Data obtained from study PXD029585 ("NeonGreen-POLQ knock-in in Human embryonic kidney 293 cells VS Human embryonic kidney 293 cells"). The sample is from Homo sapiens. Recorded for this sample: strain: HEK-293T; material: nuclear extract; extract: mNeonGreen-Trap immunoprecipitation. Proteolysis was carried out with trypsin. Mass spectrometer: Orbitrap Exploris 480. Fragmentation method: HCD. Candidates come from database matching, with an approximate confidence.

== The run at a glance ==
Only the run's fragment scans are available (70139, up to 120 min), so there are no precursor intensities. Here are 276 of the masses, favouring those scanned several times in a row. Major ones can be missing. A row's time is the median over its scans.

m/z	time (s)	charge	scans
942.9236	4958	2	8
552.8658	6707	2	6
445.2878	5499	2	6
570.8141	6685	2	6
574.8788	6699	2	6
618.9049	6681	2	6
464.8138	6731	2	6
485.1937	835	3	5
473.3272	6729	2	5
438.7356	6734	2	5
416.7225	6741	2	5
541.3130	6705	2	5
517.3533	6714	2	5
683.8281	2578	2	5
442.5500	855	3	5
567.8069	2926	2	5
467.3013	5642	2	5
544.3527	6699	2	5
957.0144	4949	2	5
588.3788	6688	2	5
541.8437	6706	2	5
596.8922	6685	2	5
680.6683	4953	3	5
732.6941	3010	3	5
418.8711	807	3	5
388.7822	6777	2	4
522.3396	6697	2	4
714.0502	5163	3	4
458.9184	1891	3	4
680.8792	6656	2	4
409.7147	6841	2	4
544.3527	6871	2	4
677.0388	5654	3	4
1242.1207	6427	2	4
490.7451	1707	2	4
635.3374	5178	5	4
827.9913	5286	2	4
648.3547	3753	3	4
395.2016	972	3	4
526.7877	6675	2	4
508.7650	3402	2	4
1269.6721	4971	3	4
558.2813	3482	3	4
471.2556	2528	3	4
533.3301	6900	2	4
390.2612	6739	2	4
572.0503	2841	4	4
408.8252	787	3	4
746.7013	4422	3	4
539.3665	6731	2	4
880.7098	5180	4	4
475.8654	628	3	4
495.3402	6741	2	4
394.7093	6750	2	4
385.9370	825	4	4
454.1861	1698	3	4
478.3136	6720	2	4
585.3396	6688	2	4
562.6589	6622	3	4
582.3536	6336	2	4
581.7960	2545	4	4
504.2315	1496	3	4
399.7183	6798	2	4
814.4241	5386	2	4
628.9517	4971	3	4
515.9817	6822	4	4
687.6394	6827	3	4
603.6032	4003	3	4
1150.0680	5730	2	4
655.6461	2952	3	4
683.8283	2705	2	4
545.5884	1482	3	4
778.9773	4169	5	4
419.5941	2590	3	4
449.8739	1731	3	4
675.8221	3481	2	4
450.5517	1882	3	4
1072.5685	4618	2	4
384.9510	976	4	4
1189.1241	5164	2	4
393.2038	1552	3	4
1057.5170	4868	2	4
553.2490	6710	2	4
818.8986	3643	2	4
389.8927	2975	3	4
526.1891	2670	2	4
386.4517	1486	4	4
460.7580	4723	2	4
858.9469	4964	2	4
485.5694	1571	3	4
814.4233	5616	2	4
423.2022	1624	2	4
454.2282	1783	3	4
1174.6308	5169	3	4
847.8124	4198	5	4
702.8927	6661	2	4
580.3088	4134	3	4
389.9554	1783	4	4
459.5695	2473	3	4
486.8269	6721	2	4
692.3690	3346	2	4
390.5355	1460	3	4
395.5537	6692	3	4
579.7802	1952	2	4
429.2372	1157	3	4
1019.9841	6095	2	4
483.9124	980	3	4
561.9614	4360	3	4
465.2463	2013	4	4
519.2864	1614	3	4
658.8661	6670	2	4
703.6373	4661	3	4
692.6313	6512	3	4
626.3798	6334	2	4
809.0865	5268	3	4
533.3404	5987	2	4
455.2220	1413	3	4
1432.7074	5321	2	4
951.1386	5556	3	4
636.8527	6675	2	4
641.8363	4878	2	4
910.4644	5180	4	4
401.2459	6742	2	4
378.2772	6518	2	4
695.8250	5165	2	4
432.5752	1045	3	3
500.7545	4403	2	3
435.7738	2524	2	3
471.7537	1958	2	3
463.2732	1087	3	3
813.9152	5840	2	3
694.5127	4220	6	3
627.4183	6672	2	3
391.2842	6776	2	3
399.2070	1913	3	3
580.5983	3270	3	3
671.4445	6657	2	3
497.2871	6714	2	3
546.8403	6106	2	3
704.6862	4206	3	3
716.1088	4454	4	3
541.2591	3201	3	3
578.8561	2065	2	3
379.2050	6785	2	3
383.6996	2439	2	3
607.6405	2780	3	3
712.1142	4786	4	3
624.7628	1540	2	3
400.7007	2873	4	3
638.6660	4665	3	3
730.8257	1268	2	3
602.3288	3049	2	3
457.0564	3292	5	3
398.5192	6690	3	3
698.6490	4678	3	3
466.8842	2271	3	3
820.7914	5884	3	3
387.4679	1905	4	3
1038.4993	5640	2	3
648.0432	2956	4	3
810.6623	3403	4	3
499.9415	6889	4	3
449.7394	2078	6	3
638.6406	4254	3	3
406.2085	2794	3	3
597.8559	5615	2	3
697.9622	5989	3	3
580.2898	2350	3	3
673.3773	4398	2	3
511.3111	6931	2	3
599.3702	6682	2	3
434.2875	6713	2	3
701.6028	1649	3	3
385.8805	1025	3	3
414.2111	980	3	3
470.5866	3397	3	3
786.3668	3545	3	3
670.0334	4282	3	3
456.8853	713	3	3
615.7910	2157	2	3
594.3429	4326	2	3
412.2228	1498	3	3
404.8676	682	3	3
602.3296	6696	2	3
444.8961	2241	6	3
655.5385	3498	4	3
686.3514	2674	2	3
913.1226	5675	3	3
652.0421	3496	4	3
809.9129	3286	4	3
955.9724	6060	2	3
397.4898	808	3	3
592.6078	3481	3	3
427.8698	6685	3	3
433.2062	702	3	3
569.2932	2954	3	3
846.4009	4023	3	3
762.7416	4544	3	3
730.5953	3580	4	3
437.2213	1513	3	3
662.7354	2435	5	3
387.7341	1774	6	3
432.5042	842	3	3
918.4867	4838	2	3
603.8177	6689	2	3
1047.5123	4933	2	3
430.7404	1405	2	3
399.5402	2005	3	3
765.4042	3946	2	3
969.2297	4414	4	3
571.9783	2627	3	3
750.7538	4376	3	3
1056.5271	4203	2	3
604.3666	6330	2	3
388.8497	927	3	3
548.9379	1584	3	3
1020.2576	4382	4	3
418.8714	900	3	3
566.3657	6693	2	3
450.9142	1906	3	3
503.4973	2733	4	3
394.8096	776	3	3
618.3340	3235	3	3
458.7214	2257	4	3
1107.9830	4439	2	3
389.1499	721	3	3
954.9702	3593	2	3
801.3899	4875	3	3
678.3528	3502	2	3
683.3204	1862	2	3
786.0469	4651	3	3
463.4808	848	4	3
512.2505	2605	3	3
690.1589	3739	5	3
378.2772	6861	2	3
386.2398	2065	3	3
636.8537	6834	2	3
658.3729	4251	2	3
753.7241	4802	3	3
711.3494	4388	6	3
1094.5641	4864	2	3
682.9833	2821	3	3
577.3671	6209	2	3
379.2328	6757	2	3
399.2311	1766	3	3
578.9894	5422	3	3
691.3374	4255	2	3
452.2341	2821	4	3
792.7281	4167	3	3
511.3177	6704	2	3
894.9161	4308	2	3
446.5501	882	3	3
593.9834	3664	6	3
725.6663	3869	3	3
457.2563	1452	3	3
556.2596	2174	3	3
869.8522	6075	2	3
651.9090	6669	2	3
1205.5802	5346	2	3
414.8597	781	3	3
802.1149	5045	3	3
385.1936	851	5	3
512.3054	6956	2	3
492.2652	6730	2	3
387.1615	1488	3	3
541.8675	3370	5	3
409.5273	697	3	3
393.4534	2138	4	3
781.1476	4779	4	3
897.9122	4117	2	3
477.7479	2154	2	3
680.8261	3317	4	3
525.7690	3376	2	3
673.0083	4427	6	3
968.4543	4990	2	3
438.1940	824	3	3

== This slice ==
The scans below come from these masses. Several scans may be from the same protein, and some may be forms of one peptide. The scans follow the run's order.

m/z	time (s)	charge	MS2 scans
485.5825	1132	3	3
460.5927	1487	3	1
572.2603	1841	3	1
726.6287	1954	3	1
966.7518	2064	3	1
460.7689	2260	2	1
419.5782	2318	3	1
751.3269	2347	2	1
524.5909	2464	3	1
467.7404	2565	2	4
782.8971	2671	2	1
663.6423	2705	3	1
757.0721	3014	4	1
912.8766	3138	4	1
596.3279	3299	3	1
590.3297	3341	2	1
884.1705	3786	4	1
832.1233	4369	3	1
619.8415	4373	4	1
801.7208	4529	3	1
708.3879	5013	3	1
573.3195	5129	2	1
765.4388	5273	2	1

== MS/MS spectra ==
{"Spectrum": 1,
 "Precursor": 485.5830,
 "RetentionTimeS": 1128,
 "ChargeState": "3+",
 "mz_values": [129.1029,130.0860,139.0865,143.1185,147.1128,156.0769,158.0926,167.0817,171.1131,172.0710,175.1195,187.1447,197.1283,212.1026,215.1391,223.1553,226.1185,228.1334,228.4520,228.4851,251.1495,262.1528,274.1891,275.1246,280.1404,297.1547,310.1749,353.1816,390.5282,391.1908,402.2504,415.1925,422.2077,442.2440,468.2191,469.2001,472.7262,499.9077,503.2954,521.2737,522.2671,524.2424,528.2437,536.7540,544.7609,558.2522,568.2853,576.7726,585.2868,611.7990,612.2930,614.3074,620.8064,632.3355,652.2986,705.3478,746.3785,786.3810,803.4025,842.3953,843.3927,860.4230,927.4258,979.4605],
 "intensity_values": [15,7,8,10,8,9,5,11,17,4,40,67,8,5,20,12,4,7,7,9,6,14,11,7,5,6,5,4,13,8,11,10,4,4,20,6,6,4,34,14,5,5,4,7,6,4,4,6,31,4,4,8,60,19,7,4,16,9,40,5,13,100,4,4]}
Interpretation: TIAPQNAPRDESR, high, 99%
From: Bcl-2-associated transcription factor 1 (BCLAF1, Q9NYF8)
Peak annotations: 158.0926 is y1-NH3; 175.1195 is y1; 187.1447 is a2; 197.1283 is b2-H2O; 215.1391 is b2; 262.1528 is y2; 297.1547 is internal APQ; 390.5282 is y10³⁺; 391.1908 is y3; 472.7262 is y8²⁺; 528.2437 is y9-NH3²⁺; 536.7540 is y9²⁺; 576.7726 is y10-NH3²⁺; 585.2868 is y10²⁺; 611.7990 is y11-H2O²⁺; 612.2930 is y11-NH3²⁺; 620.8064 is y11²⁺; 927.4258 is y8-NH3

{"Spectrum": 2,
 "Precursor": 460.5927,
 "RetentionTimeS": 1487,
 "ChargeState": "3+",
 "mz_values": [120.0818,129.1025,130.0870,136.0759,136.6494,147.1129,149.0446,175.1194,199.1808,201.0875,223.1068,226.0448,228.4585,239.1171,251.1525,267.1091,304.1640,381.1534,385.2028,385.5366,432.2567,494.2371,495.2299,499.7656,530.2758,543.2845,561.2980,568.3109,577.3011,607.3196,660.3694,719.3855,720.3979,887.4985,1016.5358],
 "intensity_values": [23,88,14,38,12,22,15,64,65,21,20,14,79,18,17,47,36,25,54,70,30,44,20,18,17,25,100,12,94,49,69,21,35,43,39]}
Interpretation: IIHENIVEKER, high, 99%
From: Centromere protein N (CENPN, Q96H22)
Peak annotations: 175.1194 is y1; 199.1808 is a2; 251.1525 is internal IH; 267.1091 is internal HE; 304.1640 is y2; 381.1534 is internal HEN; 385.2028 is y9³⁺; 385.5366 is y9³⁺ isotope; 432.2567 is y3; 494.2371 is internal IHEN; 499.7656 is y8-H2O²⁺; 543.2845 is y4-H2O; 561.2980 is y4; 577.3011 is y9²⁺; 607.3196 is b5; 660.3694 is y5; 720.3979 is b6; 887.4985 is y7; 1016.5358 is y8

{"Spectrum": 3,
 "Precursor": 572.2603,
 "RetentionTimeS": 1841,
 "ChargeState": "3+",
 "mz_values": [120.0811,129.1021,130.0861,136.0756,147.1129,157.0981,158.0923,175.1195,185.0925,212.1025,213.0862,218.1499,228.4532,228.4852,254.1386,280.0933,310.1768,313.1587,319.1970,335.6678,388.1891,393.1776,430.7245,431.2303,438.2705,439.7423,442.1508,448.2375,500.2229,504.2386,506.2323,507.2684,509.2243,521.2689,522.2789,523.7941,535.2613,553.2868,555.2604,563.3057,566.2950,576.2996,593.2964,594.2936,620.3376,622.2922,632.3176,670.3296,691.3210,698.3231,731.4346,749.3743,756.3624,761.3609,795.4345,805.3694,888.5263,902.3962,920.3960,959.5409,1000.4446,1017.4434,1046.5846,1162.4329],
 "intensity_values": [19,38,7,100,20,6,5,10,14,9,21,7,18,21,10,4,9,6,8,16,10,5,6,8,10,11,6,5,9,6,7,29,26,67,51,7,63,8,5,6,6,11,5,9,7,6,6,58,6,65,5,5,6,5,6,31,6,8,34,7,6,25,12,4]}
Interpretation: GRSSFYPDGGDQETAK, high, 99%
From: Bcl-2-associated transcription factor 1 (BCLAF1, Q9NYF8)
Peak annotations: 120.0811 is imm F; 129.1021 is y1-H2O; 130.0861 is y1-NH3; 136.0756 is imm Y; 147.1129 is y1; 185.0925 is internal PD-CO; 213.0862 is internal PD; 218.1499 is y2; 319.1970 is y3; 388.1891 is b4; 448.2375 is y4; 500.2229 is y10-H2O²⁺; 507.2684 is a5; 509.2243 is y10²⁺; 535.2613 is b5; 576.2996 is y5; 670.3296 is a6; 691.3210 is y6; 698.3231 is b6; 805.3694 is y8; 902.3962 is y9-H2O; 920.3960 is y9; 1017.4434 is y10

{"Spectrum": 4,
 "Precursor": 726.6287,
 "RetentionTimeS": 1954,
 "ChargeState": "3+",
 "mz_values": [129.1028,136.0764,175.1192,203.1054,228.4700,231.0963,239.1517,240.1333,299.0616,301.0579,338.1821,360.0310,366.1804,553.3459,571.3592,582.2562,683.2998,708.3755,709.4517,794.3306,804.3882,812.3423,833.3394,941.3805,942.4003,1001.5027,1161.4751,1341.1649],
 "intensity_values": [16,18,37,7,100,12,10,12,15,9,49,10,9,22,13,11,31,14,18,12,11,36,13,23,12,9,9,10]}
Interpretation: QKFNDSEGDDTEETEDYR, fairly high, 90%
From: Bcl-2-associated transcription factor 1 (BCLAF1, Q9NYF8)
Peak annotations: 136.0764 is imm Y; 175.1192 is y1; 231.0963 is internal TE; 239.1517 is b2-H2O; 240.1333 is b2-NH3; 338.1821 is y2; 582.2562 is y4; 683.2998 is y5; 794.3306 is y6-H2O; 812.3423 is y6; 941.3805 is y7

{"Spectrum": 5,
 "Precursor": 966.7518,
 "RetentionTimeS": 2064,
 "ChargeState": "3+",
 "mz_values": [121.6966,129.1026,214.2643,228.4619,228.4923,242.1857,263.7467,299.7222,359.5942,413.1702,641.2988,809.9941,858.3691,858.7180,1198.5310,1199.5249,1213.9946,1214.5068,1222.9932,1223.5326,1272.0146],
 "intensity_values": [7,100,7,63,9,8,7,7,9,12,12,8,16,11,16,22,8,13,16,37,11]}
Interpretation: no peptide assigned

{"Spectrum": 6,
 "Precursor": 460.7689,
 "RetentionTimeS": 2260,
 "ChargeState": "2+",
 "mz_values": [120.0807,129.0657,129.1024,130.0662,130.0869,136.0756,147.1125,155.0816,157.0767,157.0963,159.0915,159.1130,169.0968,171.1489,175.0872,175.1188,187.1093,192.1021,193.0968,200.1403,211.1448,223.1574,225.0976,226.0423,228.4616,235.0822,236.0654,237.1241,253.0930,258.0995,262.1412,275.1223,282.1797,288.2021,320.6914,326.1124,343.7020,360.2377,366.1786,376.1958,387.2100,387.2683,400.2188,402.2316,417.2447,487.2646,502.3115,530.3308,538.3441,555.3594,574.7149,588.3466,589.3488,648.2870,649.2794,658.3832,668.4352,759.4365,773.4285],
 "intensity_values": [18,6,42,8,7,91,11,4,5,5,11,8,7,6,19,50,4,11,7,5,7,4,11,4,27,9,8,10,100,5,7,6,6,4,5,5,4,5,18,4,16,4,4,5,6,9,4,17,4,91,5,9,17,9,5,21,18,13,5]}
Interpretation: DHIPALVR, fairly high, 90%
From: Protein phosphatase 1D (PPM1D, O15297)
Peak annotations: 175.1188 is y1; 225.0976 is a2; 235.0822 is b2-H2O; 253.0930 is b2; 282.1797 is internal IPA; 366.1786 is b3; 387.2683 is y3; 538.3441 is y5-NH3; 555.3594 is y5; 668.4352 is y6

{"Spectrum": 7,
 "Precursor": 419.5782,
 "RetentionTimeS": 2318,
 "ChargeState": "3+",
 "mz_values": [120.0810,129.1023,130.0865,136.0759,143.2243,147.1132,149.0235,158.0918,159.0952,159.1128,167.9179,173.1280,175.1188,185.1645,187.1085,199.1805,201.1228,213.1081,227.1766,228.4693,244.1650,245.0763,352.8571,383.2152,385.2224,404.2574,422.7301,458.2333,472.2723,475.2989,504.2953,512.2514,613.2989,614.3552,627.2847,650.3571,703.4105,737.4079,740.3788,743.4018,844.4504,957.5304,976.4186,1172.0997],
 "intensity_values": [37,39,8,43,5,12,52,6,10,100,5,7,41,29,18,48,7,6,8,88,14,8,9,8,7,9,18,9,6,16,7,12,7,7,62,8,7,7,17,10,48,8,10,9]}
Interpretation: SVLITEDRVPK, high, 99%
From: Zinc finger protein 286A (ZNF286A, Q9HBT8) (or a close relative)
Peak annotations: 129.1023 is y1-H2O; 130.0865 is y1-NH3; 147.1132 is y1; 159.1128 is a2; 187.1085 is b2; 244.1650 is y2; 422.7301 is y7²⁺; 614.3552 is y5; 740.3788 is b7-H2O; 743.4018 is y6; 844.4504 is y7; 957.5304 is y8

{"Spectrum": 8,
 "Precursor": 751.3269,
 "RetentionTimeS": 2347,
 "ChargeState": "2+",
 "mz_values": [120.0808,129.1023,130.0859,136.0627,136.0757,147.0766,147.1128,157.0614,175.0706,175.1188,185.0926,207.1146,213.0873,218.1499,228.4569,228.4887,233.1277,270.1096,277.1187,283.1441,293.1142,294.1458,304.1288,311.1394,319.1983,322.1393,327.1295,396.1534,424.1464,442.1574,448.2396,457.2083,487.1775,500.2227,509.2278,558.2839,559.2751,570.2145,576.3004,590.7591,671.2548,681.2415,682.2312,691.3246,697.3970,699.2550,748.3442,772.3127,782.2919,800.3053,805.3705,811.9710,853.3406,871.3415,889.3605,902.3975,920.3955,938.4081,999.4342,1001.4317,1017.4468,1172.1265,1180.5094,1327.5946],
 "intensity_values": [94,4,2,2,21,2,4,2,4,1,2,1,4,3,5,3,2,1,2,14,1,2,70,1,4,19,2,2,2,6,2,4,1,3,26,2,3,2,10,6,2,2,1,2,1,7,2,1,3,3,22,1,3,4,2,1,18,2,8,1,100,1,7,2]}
Against scan 3, the neutral mass is about 213.12 Da lighter. The peaks in common include scan 3's y3, y4, y5, y6, y8, y9, y10 and y10²⁺. Moved by the same mass: that scan's b4 to 175.0706 (b2 here), b5 to 322.1393 (b3 here).
Interpretation: SSFYPDGGDQETAK, high, 99%
From: Bcl-2-associated transcription factor 1 (BCLAF1, Q9NYF8)
Peak annotations: 120.0808 is imm F; 129.1023 is y1-H2O; 130.0859 is y1-NH3; 136.0757 is imm Y; 147.0766 is a2; 147.1128 is y1; 157.0614 is b2-H2O; 175.0706 is b2; 185.0926 is internal PD-CO; 213.0873 is internal PD; 218.1499 is y2; 270.1096 is internal PDG; 283.1441 is internal FY-CO; 294.1458 is a3; 304.1288 is b3-H2O; 311.1394 is internal FY; 319.1983 is y3; 322.1393 is b3; 327.1295 is internal PDGG; 442.1574 is internal PDGGD; 448.2396 is y4; 500.2227 is y10-H2O²⁺; 509.2278 is y10²⁺; 558.2839 is y5-H2O; 559.2751 is y5-NH3; 570.2145 is internal PDGGDQ; 576.3004 is y5; 590.7591 is y11²⁺; 691.3246 is y6; 748.3442 is y7; 805.3705 is y8; 920.3955 is y9; 999.4342 is y10-H2O; 1017.4468 is y10; 1180.5094 is y11

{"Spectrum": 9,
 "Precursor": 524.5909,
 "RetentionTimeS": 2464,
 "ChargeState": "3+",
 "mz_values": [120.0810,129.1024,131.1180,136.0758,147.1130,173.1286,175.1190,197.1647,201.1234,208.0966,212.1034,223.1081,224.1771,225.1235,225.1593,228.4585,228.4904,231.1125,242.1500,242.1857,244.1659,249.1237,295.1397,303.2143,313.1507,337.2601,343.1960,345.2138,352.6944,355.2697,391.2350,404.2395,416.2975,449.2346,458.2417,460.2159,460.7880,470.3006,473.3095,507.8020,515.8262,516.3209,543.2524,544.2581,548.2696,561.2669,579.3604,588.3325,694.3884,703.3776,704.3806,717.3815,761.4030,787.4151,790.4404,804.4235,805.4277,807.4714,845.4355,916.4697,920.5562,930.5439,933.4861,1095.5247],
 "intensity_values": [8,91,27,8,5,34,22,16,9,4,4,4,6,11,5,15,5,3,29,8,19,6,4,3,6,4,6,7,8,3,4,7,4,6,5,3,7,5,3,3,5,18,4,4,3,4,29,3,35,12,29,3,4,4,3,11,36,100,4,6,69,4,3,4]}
Interpretation: SLEFSYQEDKPTK, fairly high, 90%
From: Peroxidasin homolog (PXDN, Q92626)
Peak annotations: 120.0810 is imm F; 129.1024 is y1-H2O; 136.0758 is imm Y; 147.1130 is y1; 173.1286 is a2; 201.1234 is b2; 345.2138 is y3; 473.3095 is y4; 548.2696 is y9²⁺; 588.3325 is y5; 717.3815 is y6; 845.4355 is y7; 1095.5247 is y9
Likely co-fragmented peptide: LQTPNTFPK [z=2] - 242.1500 is b2; 244.1659 is y2; 343.1960 is b3; 391.2350 is y3; 703.3776 is y6; 804.4235 is y7

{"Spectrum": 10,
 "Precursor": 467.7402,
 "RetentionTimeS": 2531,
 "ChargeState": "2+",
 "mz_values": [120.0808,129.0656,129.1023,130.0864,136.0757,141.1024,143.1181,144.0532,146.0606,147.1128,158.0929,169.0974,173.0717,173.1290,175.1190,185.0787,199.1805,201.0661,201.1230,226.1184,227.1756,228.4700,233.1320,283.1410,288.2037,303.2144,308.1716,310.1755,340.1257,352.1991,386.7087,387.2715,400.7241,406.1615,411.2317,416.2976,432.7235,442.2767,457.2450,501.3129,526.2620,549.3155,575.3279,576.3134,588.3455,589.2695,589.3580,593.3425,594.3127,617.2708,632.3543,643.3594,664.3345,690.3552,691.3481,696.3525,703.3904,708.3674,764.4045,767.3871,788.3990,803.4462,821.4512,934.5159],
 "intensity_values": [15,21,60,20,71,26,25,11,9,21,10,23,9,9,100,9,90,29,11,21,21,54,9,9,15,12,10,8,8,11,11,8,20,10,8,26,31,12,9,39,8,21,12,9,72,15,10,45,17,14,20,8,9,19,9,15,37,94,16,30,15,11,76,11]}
Interpretation: not identified

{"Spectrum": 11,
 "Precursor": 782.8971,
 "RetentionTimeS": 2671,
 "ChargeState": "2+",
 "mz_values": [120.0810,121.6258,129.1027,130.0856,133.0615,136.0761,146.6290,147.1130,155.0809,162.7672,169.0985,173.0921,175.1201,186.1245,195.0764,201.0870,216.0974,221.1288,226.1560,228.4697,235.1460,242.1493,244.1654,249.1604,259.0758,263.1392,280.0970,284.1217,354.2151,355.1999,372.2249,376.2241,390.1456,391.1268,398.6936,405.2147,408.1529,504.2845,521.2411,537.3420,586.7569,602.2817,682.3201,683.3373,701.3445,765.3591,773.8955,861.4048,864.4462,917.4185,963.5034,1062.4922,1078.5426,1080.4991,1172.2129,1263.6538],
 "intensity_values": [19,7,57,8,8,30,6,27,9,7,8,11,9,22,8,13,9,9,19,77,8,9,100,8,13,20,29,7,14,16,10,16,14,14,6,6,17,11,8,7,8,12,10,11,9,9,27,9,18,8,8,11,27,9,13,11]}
Interpretation: EATGKDVESYLQPK, high, 99%
From: PIN2/TERF1-interacting telomerase inhibitor 1 (PINX1, Q96BK5)
Peak annotations: 129.1027 is y1-H2O; 130.0856 is y1-NH3; 136.0761 is imm Y; 147.1130 is y1; 173.0921 is a2; 186.1245 is internal GK; 201.0870 is b2; 226.1560 is y2-H2O; 242.1493 is internal LQ; 244.1654 is y2; 284.1217 is b3-H2O; 354.2151 is y3-H2O; 355.1999 is y3-NH3; 372.2249 is y3; 405.2147 is internal YLQ; 602.2817 is b6; 683.3373 is b7-H2O; 701.3445 is b7; 773.8955 is prec-H2O²⁺; 864.4462 is y7; 917.4185 is b9; 963.5034 is y8; 1078.5426 is y9; 1080.4991 is b10; 1263.6538 is y11

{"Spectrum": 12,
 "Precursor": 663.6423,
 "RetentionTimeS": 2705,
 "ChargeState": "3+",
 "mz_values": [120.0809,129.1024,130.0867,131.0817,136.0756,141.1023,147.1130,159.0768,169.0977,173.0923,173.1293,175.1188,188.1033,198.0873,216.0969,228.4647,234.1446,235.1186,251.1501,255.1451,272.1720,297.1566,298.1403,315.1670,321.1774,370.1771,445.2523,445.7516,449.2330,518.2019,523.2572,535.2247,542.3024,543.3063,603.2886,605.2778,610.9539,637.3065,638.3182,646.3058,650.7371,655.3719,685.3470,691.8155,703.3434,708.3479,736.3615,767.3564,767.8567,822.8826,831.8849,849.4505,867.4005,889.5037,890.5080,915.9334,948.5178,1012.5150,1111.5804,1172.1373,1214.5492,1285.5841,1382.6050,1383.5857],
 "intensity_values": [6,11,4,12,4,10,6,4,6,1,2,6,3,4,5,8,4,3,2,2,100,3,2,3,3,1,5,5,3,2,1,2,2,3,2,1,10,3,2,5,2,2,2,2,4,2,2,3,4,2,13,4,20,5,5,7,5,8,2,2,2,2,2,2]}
Interpretation: SAPAEEQLRGPCWDQSSK, fairly high, 90%
From: PIN2/TERF1-interacting telomerase inhibitor 1 (PINX1, Q96BK5)
Peak annotations: 129.1024 is y1-H2O; 130.0867 is y1-NH3; 131.0817 is a2; 147.1130 is y1; 159.0768 is b2; 234.1446 is y2; 298.1403 is internal PAE; 321.1774 is y3; 449.2330 is y4; 610.9539 is y16³⁺; 767.3564 is y13²⁺; 767.8567 is y13²⁺ isotope; 822.8826 is y14-H2O²⁺; 831.8849 is y14²⁺; 867.4005 is y15²⁺; 915.9334 is y16²⁺

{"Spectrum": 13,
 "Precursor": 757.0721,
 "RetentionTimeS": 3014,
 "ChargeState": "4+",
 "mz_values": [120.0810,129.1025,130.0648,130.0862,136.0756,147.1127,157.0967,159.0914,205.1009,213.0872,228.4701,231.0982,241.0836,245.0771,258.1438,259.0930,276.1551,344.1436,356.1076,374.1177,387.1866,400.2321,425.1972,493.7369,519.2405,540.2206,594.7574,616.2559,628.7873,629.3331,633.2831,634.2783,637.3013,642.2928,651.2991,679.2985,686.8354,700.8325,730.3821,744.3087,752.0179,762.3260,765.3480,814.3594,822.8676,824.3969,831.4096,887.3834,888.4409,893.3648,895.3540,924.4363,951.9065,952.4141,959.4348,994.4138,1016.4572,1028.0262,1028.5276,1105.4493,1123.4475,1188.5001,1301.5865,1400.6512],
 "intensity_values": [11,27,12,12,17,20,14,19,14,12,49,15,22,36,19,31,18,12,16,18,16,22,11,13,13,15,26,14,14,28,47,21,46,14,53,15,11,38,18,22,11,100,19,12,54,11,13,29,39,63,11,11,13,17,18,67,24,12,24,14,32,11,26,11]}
Interpretation: WTHDKYQGDGIVEDEEETMENNEEK, high, 99%
From: Bcl-2-associated transcription factor 1 (BCLAF1, Q9NYF8)
Peak annotations: 129.1025 is y1-H2O; 130.0862 is y1-NH3; 136.0756 is imm Y; 147.1127 is y1; 159.0914 is imm W; 213.0872 is internal ET-H2O; 231.0982 is internal ET; 241.0836 is internal EE-H2O; 245.0771 is internal ED; 258.1438 is y2-H2O; 259.0930 is internal EE; 276.1551 is y2; 344.1436 is internal VED; 356.1076 is internal EDE-H2O; 374.1177 is internal EDE; 387.1866 is y3-H2O; 425.1972 is b3; 519.2405 is y4; 540.2206 is b4; 594.7574 is b10²⁺; 616.2559 is y5-NH3; 633.2831 is y5; 642.2928 is b11-H2O²⁺; 651.2991 is b11²⁺; 700.8325 is b12²⁺; 744.3087 is y6-H2O; 762.3260 is y6; 765.3480 is b13²⁺; 822.8676 is b14²⁺; 887.3834 is b15²⁺; 893.3648 is y7; 951.9065 is b16²⁺; 952.4141 is b16²⁺ isotope; 959.4348 is b7; 994.4138 is y8; 1016.4572 is b8; 1105.4493 is y9-H2O; 1123.4475 is y9; 1188.5001 is b10; 1301.5865 is b11; 1400.6512 is b12

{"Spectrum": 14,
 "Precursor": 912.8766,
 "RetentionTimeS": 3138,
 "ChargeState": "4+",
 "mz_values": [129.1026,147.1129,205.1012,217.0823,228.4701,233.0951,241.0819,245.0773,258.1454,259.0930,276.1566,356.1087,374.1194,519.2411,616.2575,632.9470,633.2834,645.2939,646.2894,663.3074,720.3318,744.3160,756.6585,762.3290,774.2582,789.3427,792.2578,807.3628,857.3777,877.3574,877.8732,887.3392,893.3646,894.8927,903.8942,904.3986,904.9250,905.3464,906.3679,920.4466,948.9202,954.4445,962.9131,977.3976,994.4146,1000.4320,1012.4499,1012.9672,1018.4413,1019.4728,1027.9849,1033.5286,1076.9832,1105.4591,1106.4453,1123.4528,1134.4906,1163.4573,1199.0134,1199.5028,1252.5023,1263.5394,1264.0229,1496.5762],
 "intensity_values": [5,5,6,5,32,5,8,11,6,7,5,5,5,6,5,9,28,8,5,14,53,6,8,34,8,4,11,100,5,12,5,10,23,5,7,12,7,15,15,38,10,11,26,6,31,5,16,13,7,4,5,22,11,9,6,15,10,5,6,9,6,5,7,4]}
Relative to scan 13, this peptide measures about 623.22 Da heavier. Shared peaks include that scan's y1, y2, y4, y5, y6, y7, y8 and y9. Moved by the same mass, divided by the ion's charge: scan 13's b4 to 1163.4573 (b10 here), b10²⁺ to 906.3679 (b16²⁺ here), b11²⁺ to 962.9131 (b17²⁺ here), b12²⁺ to 1012.4499 (b18²⁺ here), b14²⁺ to 1134.4906 (b20²⁺ here).
Interpretation: SGSS[+79.9663]PKWTHDKYQGDGIVEDEEETMENNEEK, medium, 70%; alternatively SGS[+79.9663]SPKWTHDKYQGDGIVEDEEETMENNEEK, very low, 15%
Same sequence; the site is what is uncertain.
From: Bcl-2-associated transcription factor 1 (BCLAF1, Q9NYF8)
Peak annotations (best match): 129.1026 is y1-H2O; 147.1129 is y1; 258.1454 is y2-H2O; 276.1566 is y2; 356.1087 is internal EDE-H2O; 374.1194 is internal EDE; 519.2411 is y4; 616.2575 is y5-NH3; 633.2834 is y5; 646.2894 is b11²⁺; 744.3160 is y6-H2O; 756.6585 is b20³⁺; 762.3290 is y6; 857.3777 is b16-H3PO4²⁺; 877.8732 is b15²⁺; 893.3646 is y7; 906.3679 is b16²⁺; 962.9131 is b17²⁺; 977.3976 is y8-NH3; 994.4146 is y8; 1012.4499 is b18²⁺; 1027.9849 is b19-H3PO4²⁺; 1076.9832 is b19²⁺; 1105.4591 is y9-H2O; 1106.4453 is y9-NH3; 1123.4528 is y9; 1134.4906 is b20²⁺; 1163.4573 is b10; 1199.0134 is b21²⁺; 1252.5023 is y10; 1263.5394 is b22²⁺; 1496.5762 is y12

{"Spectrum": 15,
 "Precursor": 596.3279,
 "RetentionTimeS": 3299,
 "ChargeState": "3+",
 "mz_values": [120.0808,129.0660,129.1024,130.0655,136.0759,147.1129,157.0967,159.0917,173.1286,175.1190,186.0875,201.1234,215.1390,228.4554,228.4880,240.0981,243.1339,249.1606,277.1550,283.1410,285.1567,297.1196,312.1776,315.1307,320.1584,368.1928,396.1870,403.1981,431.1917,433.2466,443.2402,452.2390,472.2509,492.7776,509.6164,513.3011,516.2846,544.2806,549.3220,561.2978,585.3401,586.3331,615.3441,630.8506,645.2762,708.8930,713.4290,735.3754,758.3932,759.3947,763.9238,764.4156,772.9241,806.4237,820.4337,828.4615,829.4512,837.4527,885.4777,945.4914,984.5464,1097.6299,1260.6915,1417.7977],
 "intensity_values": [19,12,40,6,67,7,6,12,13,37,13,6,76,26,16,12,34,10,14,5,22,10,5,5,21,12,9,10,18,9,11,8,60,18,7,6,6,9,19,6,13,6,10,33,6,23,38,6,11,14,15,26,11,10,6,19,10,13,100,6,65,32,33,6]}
Interpretation: unknown

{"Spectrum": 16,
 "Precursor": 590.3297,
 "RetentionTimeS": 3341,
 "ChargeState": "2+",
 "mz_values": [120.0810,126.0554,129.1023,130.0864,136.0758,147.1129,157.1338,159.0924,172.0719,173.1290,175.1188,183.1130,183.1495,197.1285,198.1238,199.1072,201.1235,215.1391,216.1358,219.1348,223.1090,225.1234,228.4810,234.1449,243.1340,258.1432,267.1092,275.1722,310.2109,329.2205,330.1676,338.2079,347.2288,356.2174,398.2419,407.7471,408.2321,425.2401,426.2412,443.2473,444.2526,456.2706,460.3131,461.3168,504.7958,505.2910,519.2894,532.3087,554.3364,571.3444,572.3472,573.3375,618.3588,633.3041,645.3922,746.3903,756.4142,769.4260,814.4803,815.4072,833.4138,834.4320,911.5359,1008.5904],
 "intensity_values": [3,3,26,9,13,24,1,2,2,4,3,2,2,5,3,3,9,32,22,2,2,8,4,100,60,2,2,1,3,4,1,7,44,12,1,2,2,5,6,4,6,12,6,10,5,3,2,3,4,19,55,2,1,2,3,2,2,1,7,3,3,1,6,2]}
Interpretation: GNPPPVIAWTK, fairly high, 90%
From: Peroxidasin homolog (PXDN, Q92626)
Peak annotations: 129.1023 is y1-H2O; 130.0864 is y1-NH3; 147.1129 is y1; 159.0924 is imm W; 172.0719 is b2; 407.7471 is y7²⁺; 456.2706 is y8²⁺; 504.7958 is y9²⁺; 618.3588 is y5; 814.4803 is y7; 911.5359 is y8; 1008.5904 is y9
Likely co-fragmented peptide: M[+15.9949]RLESLSYQLSGLQK [z=3] - 275.1722 is y2; 532.3087 is y5; 633.3041 is b5; 645.3922 is y6; 746.3903 is b6; 833.4138 is b7

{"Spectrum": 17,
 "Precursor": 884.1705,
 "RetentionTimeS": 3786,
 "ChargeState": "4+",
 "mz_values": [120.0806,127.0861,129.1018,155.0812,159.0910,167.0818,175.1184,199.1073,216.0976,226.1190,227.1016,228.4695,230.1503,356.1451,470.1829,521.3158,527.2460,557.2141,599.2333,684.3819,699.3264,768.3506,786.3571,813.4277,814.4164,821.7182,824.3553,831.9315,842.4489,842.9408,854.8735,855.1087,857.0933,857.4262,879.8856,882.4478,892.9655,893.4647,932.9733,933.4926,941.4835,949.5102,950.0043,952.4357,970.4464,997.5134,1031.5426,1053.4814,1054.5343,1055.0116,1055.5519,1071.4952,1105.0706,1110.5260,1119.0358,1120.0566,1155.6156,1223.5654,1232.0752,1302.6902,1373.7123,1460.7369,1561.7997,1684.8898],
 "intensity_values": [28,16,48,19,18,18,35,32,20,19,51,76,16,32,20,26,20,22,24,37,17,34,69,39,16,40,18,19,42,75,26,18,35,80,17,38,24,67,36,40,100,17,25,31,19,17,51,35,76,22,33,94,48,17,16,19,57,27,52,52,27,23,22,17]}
Interpretation: KTPEGDASPSTPEENETTTTSAFTIQEYFAKR, high, 99%
From: PIN2/TERF1-interacting telomerase inhibitor 1 (PINX1, Q96BK5)
Peak annotations: 120.0806 is imm F; 175.1184 is y1; 199.1073 is internal TP; 227.1016 is internal PE; 230.1503 is b2; 356.1451 is internal PEE; 521.3158 is y4; 527.2460 is b11-H2O²⁺; 599.2333 is internal PEENE; 684.3819 is y5; 699.3264 is b7; 768.3506 is b8-H2O; 786.3571 is b8; 813.4277 is y6; 821.7182 is y21³⁺; 831.9315 is y14²⁺; 882.4478 is y15²⁺; 932.9733 is y16²⁺; 941.4835 is y7; 952.4357 is b10-H2O; 970.4464 is b10; 997.5134 is y17²⁺; 1053.4814 is b11-H2O; 1054.5343 is y18²⁺; 1071.4952 is b11; 1110.5260 is y19-NH3²⁺; 1119.0358 is y19²⁺; 1155.6156 is y9; 1223.5654 is y21-NH3²⁺; 1232.0752 is y21²⁺; 1302.6902 is y10; 1373.7123 is y11; 1460.7369 is y12; 1561.7997 is y13

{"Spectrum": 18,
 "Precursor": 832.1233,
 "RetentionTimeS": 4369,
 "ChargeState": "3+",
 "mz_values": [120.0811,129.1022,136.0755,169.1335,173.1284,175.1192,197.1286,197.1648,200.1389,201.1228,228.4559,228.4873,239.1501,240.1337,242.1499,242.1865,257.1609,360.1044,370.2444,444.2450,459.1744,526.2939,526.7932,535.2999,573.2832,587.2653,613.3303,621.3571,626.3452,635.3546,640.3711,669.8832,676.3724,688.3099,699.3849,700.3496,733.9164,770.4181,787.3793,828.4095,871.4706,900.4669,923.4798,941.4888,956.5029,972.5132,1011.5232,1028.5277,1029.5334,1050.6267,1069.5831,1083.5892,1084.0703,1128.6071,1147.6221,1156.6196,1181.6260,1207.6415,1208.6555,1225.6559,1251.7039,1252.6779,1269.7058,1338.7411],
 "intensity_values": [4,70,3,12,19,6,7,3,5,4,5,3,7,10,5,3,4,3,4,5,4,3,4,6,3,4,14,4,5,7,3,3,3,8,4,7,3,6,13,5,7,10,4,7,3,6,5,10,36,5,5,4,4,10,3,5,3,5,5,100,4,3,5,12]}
Interpretation: SLKDEDVLQKLPVGTTATLYFR, high, 99%
From: Very-long-chain enoyl-CoA reductase (TECR, Q9NZ01)
Peak annotations: 120.0811 is imm F; 136.0755 is imm Y; 169.1335 is internal PV-CO; 173.1284 is a2; 175.1192 is y1; 197.1286 is internal PV; 201.1228 is b2; 242.1499 is internal LQ; 242.1865 is internal LK; 257.1609 is internal QK; 360.1044 is internal DED; 370.2444 is internal LQK; 444.2450 is b4; 459.1744 is internal DEDV; 573.2832 is b5; 613.3303 is y11²⁺; 626.3452 is b11-H2O²⁺; 635.3546 is b11²⁺; 669.8832 is y12²⁺; 688.3099 is b6; 699.3849 is y5; 733.9164 is y13²⁺; 770.4181 is y6; 787.3793 is b7; 871.4706 is y7; 900.4669 is b8; 972.5132 is y8; 1011.5232 is y9-H2O; 1028.5277 is b9; 1029.5334 is y9; 1083.5892 is y19²⁺; 1128.6071 is y10; 1147.6221 is y20²⁺; 1156.6196 is b10; 1207.6415 is y11-H2O; 1225.6559 is y11; 1251.7039 is b11-H2O; 1252.6779 is b11-NH3; 1269.7058 is b11; 1338.7411 is y12

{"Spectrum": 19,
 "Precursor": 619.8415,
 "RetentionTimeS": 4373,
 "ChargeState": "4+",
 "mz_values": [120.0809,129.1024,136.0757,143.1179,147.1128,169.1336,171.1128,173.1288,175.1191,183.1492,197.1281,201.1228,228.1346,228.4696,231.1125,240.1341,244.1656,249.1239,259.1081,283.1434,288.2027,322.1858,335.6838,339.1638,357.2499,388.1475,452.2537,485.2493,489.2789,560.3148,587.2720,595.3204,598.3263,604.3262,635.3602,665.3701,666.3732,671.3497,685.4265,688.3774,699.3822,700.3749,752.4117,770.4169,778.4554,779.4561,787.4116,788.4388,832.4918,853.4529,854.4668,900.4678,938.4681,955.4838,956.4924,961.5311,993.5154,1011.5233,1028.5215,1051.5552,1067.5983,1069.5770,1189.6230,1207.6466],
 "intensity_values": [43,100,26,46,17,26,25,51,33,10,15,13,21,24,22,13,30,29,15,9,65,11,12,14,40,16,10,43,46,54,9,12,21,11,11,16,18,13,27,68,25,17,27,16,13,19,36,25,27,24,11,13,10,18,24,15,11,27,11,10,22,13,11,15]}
Compared with scan 18, the neutral mass is about 18.01 Da lighter. Recurring here: that scan's b2, b8, b9, b11²⁺, y1, y5 and y6. Shifted by that mass, divided by the ion's charge: scan 18's y7 to 853.4529, y9 to 1011.5233, y11 to 1207.6466, y11²⁺ to 604.3262.
Interpretation: SLKDEDVLQKLPVGTT[-18.0106]ATLYFR, medium, 80%; alternatively SLKDEDVLQKLPVGT[-18.0106]TATLYFR, very low, 5%
Same sequence; the site is what is uncertain.
From: Very-long-chain enoyl-CoA reductase (TECR, Q9NZ01)
Peak annotations (best match): 120.0809 is imm F; 136.0757 is imm Y; 173.1288 is a2; 175.1191 is y1; 201.1228 is b2; 322.1858 is y2; 485.2493 is y3; 489.2789 is b13³⁺; 595.3204 is y11-H2O²⁺; 598.3263 is y4; 604.3262 is y11²⁺; 635.3602 is b11²⁺; 699.3822 is y5; 752.4117 is y6-H2O; 770.4169 is y6; 853.4529 is y7; 900.4678 is b8; 993.5154 is y9-H2O; 1011.5233 is y9; 1028.5215 is b9; 1069.5770 is b20-NH3²⁺; 1189.6230 is y11-H2O; 1207.6466 is y11

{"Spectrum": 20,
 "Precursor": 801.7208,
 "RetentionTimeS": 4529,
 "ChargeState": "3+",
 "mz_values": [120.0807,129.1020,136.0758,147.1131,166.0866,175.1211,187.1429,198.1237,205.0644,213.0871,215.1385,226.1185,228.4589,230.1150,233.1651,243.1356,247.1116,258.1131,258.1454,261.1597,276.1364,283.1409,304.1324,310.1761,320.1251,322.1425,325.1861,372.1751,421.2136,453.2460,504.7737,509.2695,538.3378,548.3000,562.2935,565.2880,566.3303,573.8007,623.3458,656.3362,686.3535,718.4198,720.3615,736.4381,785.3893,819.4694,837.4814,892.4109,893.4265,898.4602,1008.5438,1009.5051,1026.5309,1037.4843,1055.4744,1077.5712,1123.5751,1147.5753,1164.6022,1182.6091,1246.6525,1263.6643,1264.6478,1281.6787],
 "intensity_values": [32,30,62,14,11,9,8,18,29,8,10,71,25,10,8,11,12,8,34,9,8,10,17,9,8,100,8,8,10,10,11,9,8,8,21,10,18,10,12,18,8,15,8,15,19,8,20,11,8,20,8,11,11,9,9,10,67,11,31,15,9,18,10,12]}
Interpretation: ITQETFGDYPQPQLEFAQYK, high, 99%
From: Centromere protein N (CENPN, Q96H22)
Peak annotations: 120.0807 is imm F; 129.1020 is y1-H2O; 136.0758 is imm Y; 147.1131 is y1; 187.1429 is a2; 215.1385 is b2; 310.1761 is y2; 320.1251 is internal FGD; 325.1861 is b3-H2O; 421.2136 is y3-NH3; 509.2695 is y4; 562.2935 is y9²⁺; 656.3362 is y5; 686.3535 is internal PQLEFA; 720.3615 is b6; 785.3893 is y6; 892.4109 is b8; 898.4602 is y7; 1009.5051 is y8-NH3; 1026.5309 is y8; 1055.4744 is b9; 1123.5751 is y9

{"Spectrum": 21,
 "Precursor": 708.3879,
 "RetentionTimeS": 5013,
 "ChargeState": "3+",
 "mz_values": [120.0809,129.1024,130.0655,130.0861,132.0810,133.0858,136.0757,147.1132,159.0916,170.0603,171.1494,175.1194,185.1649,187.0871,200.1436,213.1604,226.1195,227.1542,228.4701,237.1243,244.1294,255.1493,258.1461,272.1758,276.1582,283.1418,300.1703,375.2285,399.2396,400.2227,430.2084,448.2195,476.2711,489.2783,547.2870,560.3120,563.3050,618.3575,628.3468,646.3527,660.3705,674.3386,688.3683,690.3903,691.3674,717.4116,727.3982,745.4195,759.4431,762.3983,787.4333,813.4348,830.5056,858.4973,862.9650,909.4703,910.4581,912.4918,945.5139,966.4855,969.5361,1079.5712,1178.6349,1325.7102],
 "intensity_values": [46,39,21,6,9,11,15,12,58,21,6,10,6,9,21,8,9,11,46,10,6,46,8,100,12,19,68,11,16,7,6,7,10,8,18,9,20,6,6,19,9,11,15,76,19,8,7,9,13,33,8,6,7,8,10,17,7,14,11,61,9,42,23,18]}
Interpretation: no peptide assigned

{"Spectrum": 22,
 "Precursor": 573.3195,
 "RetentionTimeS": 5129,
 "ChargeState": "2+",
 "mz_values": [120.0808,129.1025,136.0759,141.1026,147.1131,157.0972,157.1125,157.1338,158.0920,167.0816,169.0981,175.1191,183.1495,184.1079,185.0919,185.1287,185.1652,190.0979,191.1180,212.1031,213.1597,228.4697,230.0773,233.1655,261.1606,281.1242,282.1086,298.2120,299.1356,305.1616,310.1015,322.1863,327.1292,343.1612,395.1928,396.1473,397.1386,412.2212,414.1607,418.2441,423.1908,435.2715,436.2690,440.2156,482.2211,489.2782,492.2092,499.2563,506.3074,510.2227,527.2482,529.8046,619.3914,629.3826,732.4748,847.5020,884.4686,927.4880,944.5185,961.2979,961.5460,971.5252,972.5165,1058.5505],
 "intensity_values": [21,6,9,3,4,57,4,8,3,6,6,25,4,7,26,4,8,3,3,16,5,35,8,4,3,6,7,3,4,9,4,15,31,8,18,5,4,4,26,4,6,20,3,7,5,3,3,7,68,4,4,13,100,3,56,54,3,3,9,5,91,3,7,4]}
Interpretation: SPNDLLALFR, high, 99%
From: Peroxidasin homolog (PXDN, Q92626)
Peak annotations: 120.0808 is imm F; 157.0972 is a2; 157.1338 is internal LA-CO; 158.0920 is y1-NH3; 167.0816 is b2-H2O; 175.1191 is y1; 184.1079 is internal PN-CO; 185.0919 is b2; 185.1287 is internal LA; 212.1031 is internal PN; 230.0773 is internal ND; 233.1655 is internal LF-CO; 261.1606 is internal LF; 281.1242 is b3-H2O; 282.1086 is b3-NH3; 298.2120 is internal LLA; 299.1356 is b3; 305.1616 is y2-NH3; 322.1863 is y2; 327.1292 is internal PND; 343.1612 is internal NDL; 396.1473 is b4-H2O; 397.1386 is b4-NH3; 414.1607 is b4; 418.2441 is y3-NH3; 435.2715 is y3; 440.2156 is internal PNDL; 489.2782 is y4-NH3; 506.3074 is y4; 510.2227 is b5-NH3; 527.2482 is b5; 529.8046 is y9²⁺; 619.3914 is y5; 732.4748 is y6; 847.5020 is y7; 944.5185 is y8-NH3; 961.5460 is y8; 971.5252 is b9

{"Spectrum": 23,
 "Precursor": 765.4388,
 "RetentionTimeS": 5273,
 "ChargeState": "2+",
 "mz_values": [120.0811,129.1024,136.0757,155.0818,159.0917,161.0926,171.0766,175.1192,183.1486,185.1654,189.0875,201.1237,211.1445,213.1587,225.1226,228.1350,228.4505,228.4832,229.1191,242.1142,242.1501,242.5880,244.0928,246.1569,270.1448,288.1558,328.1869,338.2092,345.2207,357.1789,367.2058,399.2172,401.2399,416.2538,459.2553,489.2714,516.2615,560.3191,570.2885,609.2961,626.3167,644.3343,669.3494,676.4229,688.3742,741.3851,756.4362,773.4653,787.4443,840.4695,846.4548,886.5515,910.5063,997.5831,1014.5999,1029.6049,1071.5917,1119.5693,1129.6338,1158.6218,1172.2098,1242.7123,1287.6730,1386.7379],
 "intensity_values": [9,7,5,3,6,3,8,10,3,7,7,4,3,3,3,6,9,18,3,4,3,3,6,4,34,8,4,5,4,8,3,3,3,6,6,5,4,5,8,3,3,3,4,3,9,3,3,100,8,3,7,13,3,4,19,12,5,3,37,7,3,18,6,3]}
Interpretation: STVIDQIPFLAVAR, high, 99%
From: Protein phosphatase 1D (PPM1D, O15297)
Peak annotations: 120.0811 is imm F; 161.0926 is a2; 171.0766 is b2-H2O; 175.1192 is y1; 183.1486 is internal IP-CO; 185.1654 is internal VI-CO; 189.0875 is b2; 201.1237 is internal TV; 211.1445 is internal IP; 213.1587 is internal VI; 229.1191 is internal ID; 242.1501 is internal QI; 244.0928 is internal DQ; 246.1569 is y2; 270.1448 is b3-H2O; 288.1558 is b3; 328.1869 is internal VID; 345.2207 is y3; 357.1789 is internal IDQ; 401.2399 is b4; 416.2538 is y4; 516.2615 is b5; 626.3167 is b6-H2O; 644.3343 is b6; 676.4229 is y6; 756.4362 is prec-H2O²⁺; 773.4653 is y7; 886.5515 is y8; 997.5831 is y9-NH3; 1014.5999 is y9; 1129.6338 is y10; 1242.7123 is y11

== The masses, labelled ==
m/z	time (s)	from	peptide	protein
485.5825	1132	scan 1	TIAPQNAPRDESR	BCLAF1
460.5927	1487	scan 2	IIHENIVEKER	CENPN
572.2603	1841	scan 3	GRSSFYPDGGDQETAK	BCLAF1
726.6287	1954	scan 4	QKFNDSEGDDTEETEDYR	BCLAF1
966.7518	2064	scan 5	no label	-
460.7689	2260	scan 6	DHIPALVR	PPM1D
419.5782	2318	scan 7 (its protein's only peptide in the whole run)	SVLITEDRVPK	ZNF286A (or a close relative) (rests on one peptide)
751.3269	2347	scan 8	SSFYPDGGDQETAK	BCLAF1
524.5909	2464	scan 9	SLEFSYQEDKPTK	PXDN
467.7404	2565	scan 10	no label	-
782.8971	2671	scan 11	EATGKDVESYLQPK	PINX1
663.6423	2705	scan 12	SAPAEEQLRGPCWDQSSK	PINX1
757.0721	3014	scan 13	WTHDKYQGDGIVEDEEETMENNEEK	BCLAF1
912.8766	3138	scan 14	SGSS[+79.9663]PKWTHDKYQGDGIVEDEEETMENNEEK (site uncertain)	BCLAF1
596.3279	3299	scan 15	no label	-
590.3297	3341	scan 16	GNPPPVIAWTK	PXDN
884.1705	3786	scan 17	KTPEGDASPSTPEENETTTTSAFTIQEYFAKR	PINX1
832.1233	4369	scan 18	SLKDEDVLQKLPVGTTATLYFR	TECR
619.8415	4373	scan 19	SLKDEDVLQKLPVGTT[-18.0106]ATLYFR (site uncertain)	TECR
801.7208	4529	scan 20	ITQETFGDYPQPQLEFAQYK	CENPN
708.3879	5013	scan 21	no label	-
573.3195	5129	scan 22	SPNDLLALFR	PXDN
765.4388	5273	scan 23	STVIDQIPFLAVAR	PPM1D

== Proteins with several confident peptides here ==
- Scans 1, 3, 4, 8, 13 and 14: 6 peptides of Bcl-2-associated transcription factor 1 (BCLAF1, Q9NYF8). These scans cover residues 304-332, 392-409 and 881-911 of its 920 residues.
- Scans 2 and 20: 2 peptides of Centromere protein N (CENPN, Q96H22). These scans cover residues 237-247 and 251-270 of its 339 residues.
- Scans 6 and 23: 2 peptides of Protein phosphatase 1D (PPM1D, O15297). These scans cover residues 260-273 and 434-441 of its 605 residues.
- Scans 9, 16 and 22: 3 peptides of Peroxidasin homolog (PXDN, Q92626). These scans cover residues 458-468, 653-662 and 1337-1349 of its 1479 residues.
- Scans 11, 12 and 17: 3 peptides of PIN2/TERF1-interacting telomerase inhibitor 1 (PINX1, Q96BK5). These scans cover residues 154-185, 218-231 and 254-271 of its 328 residues.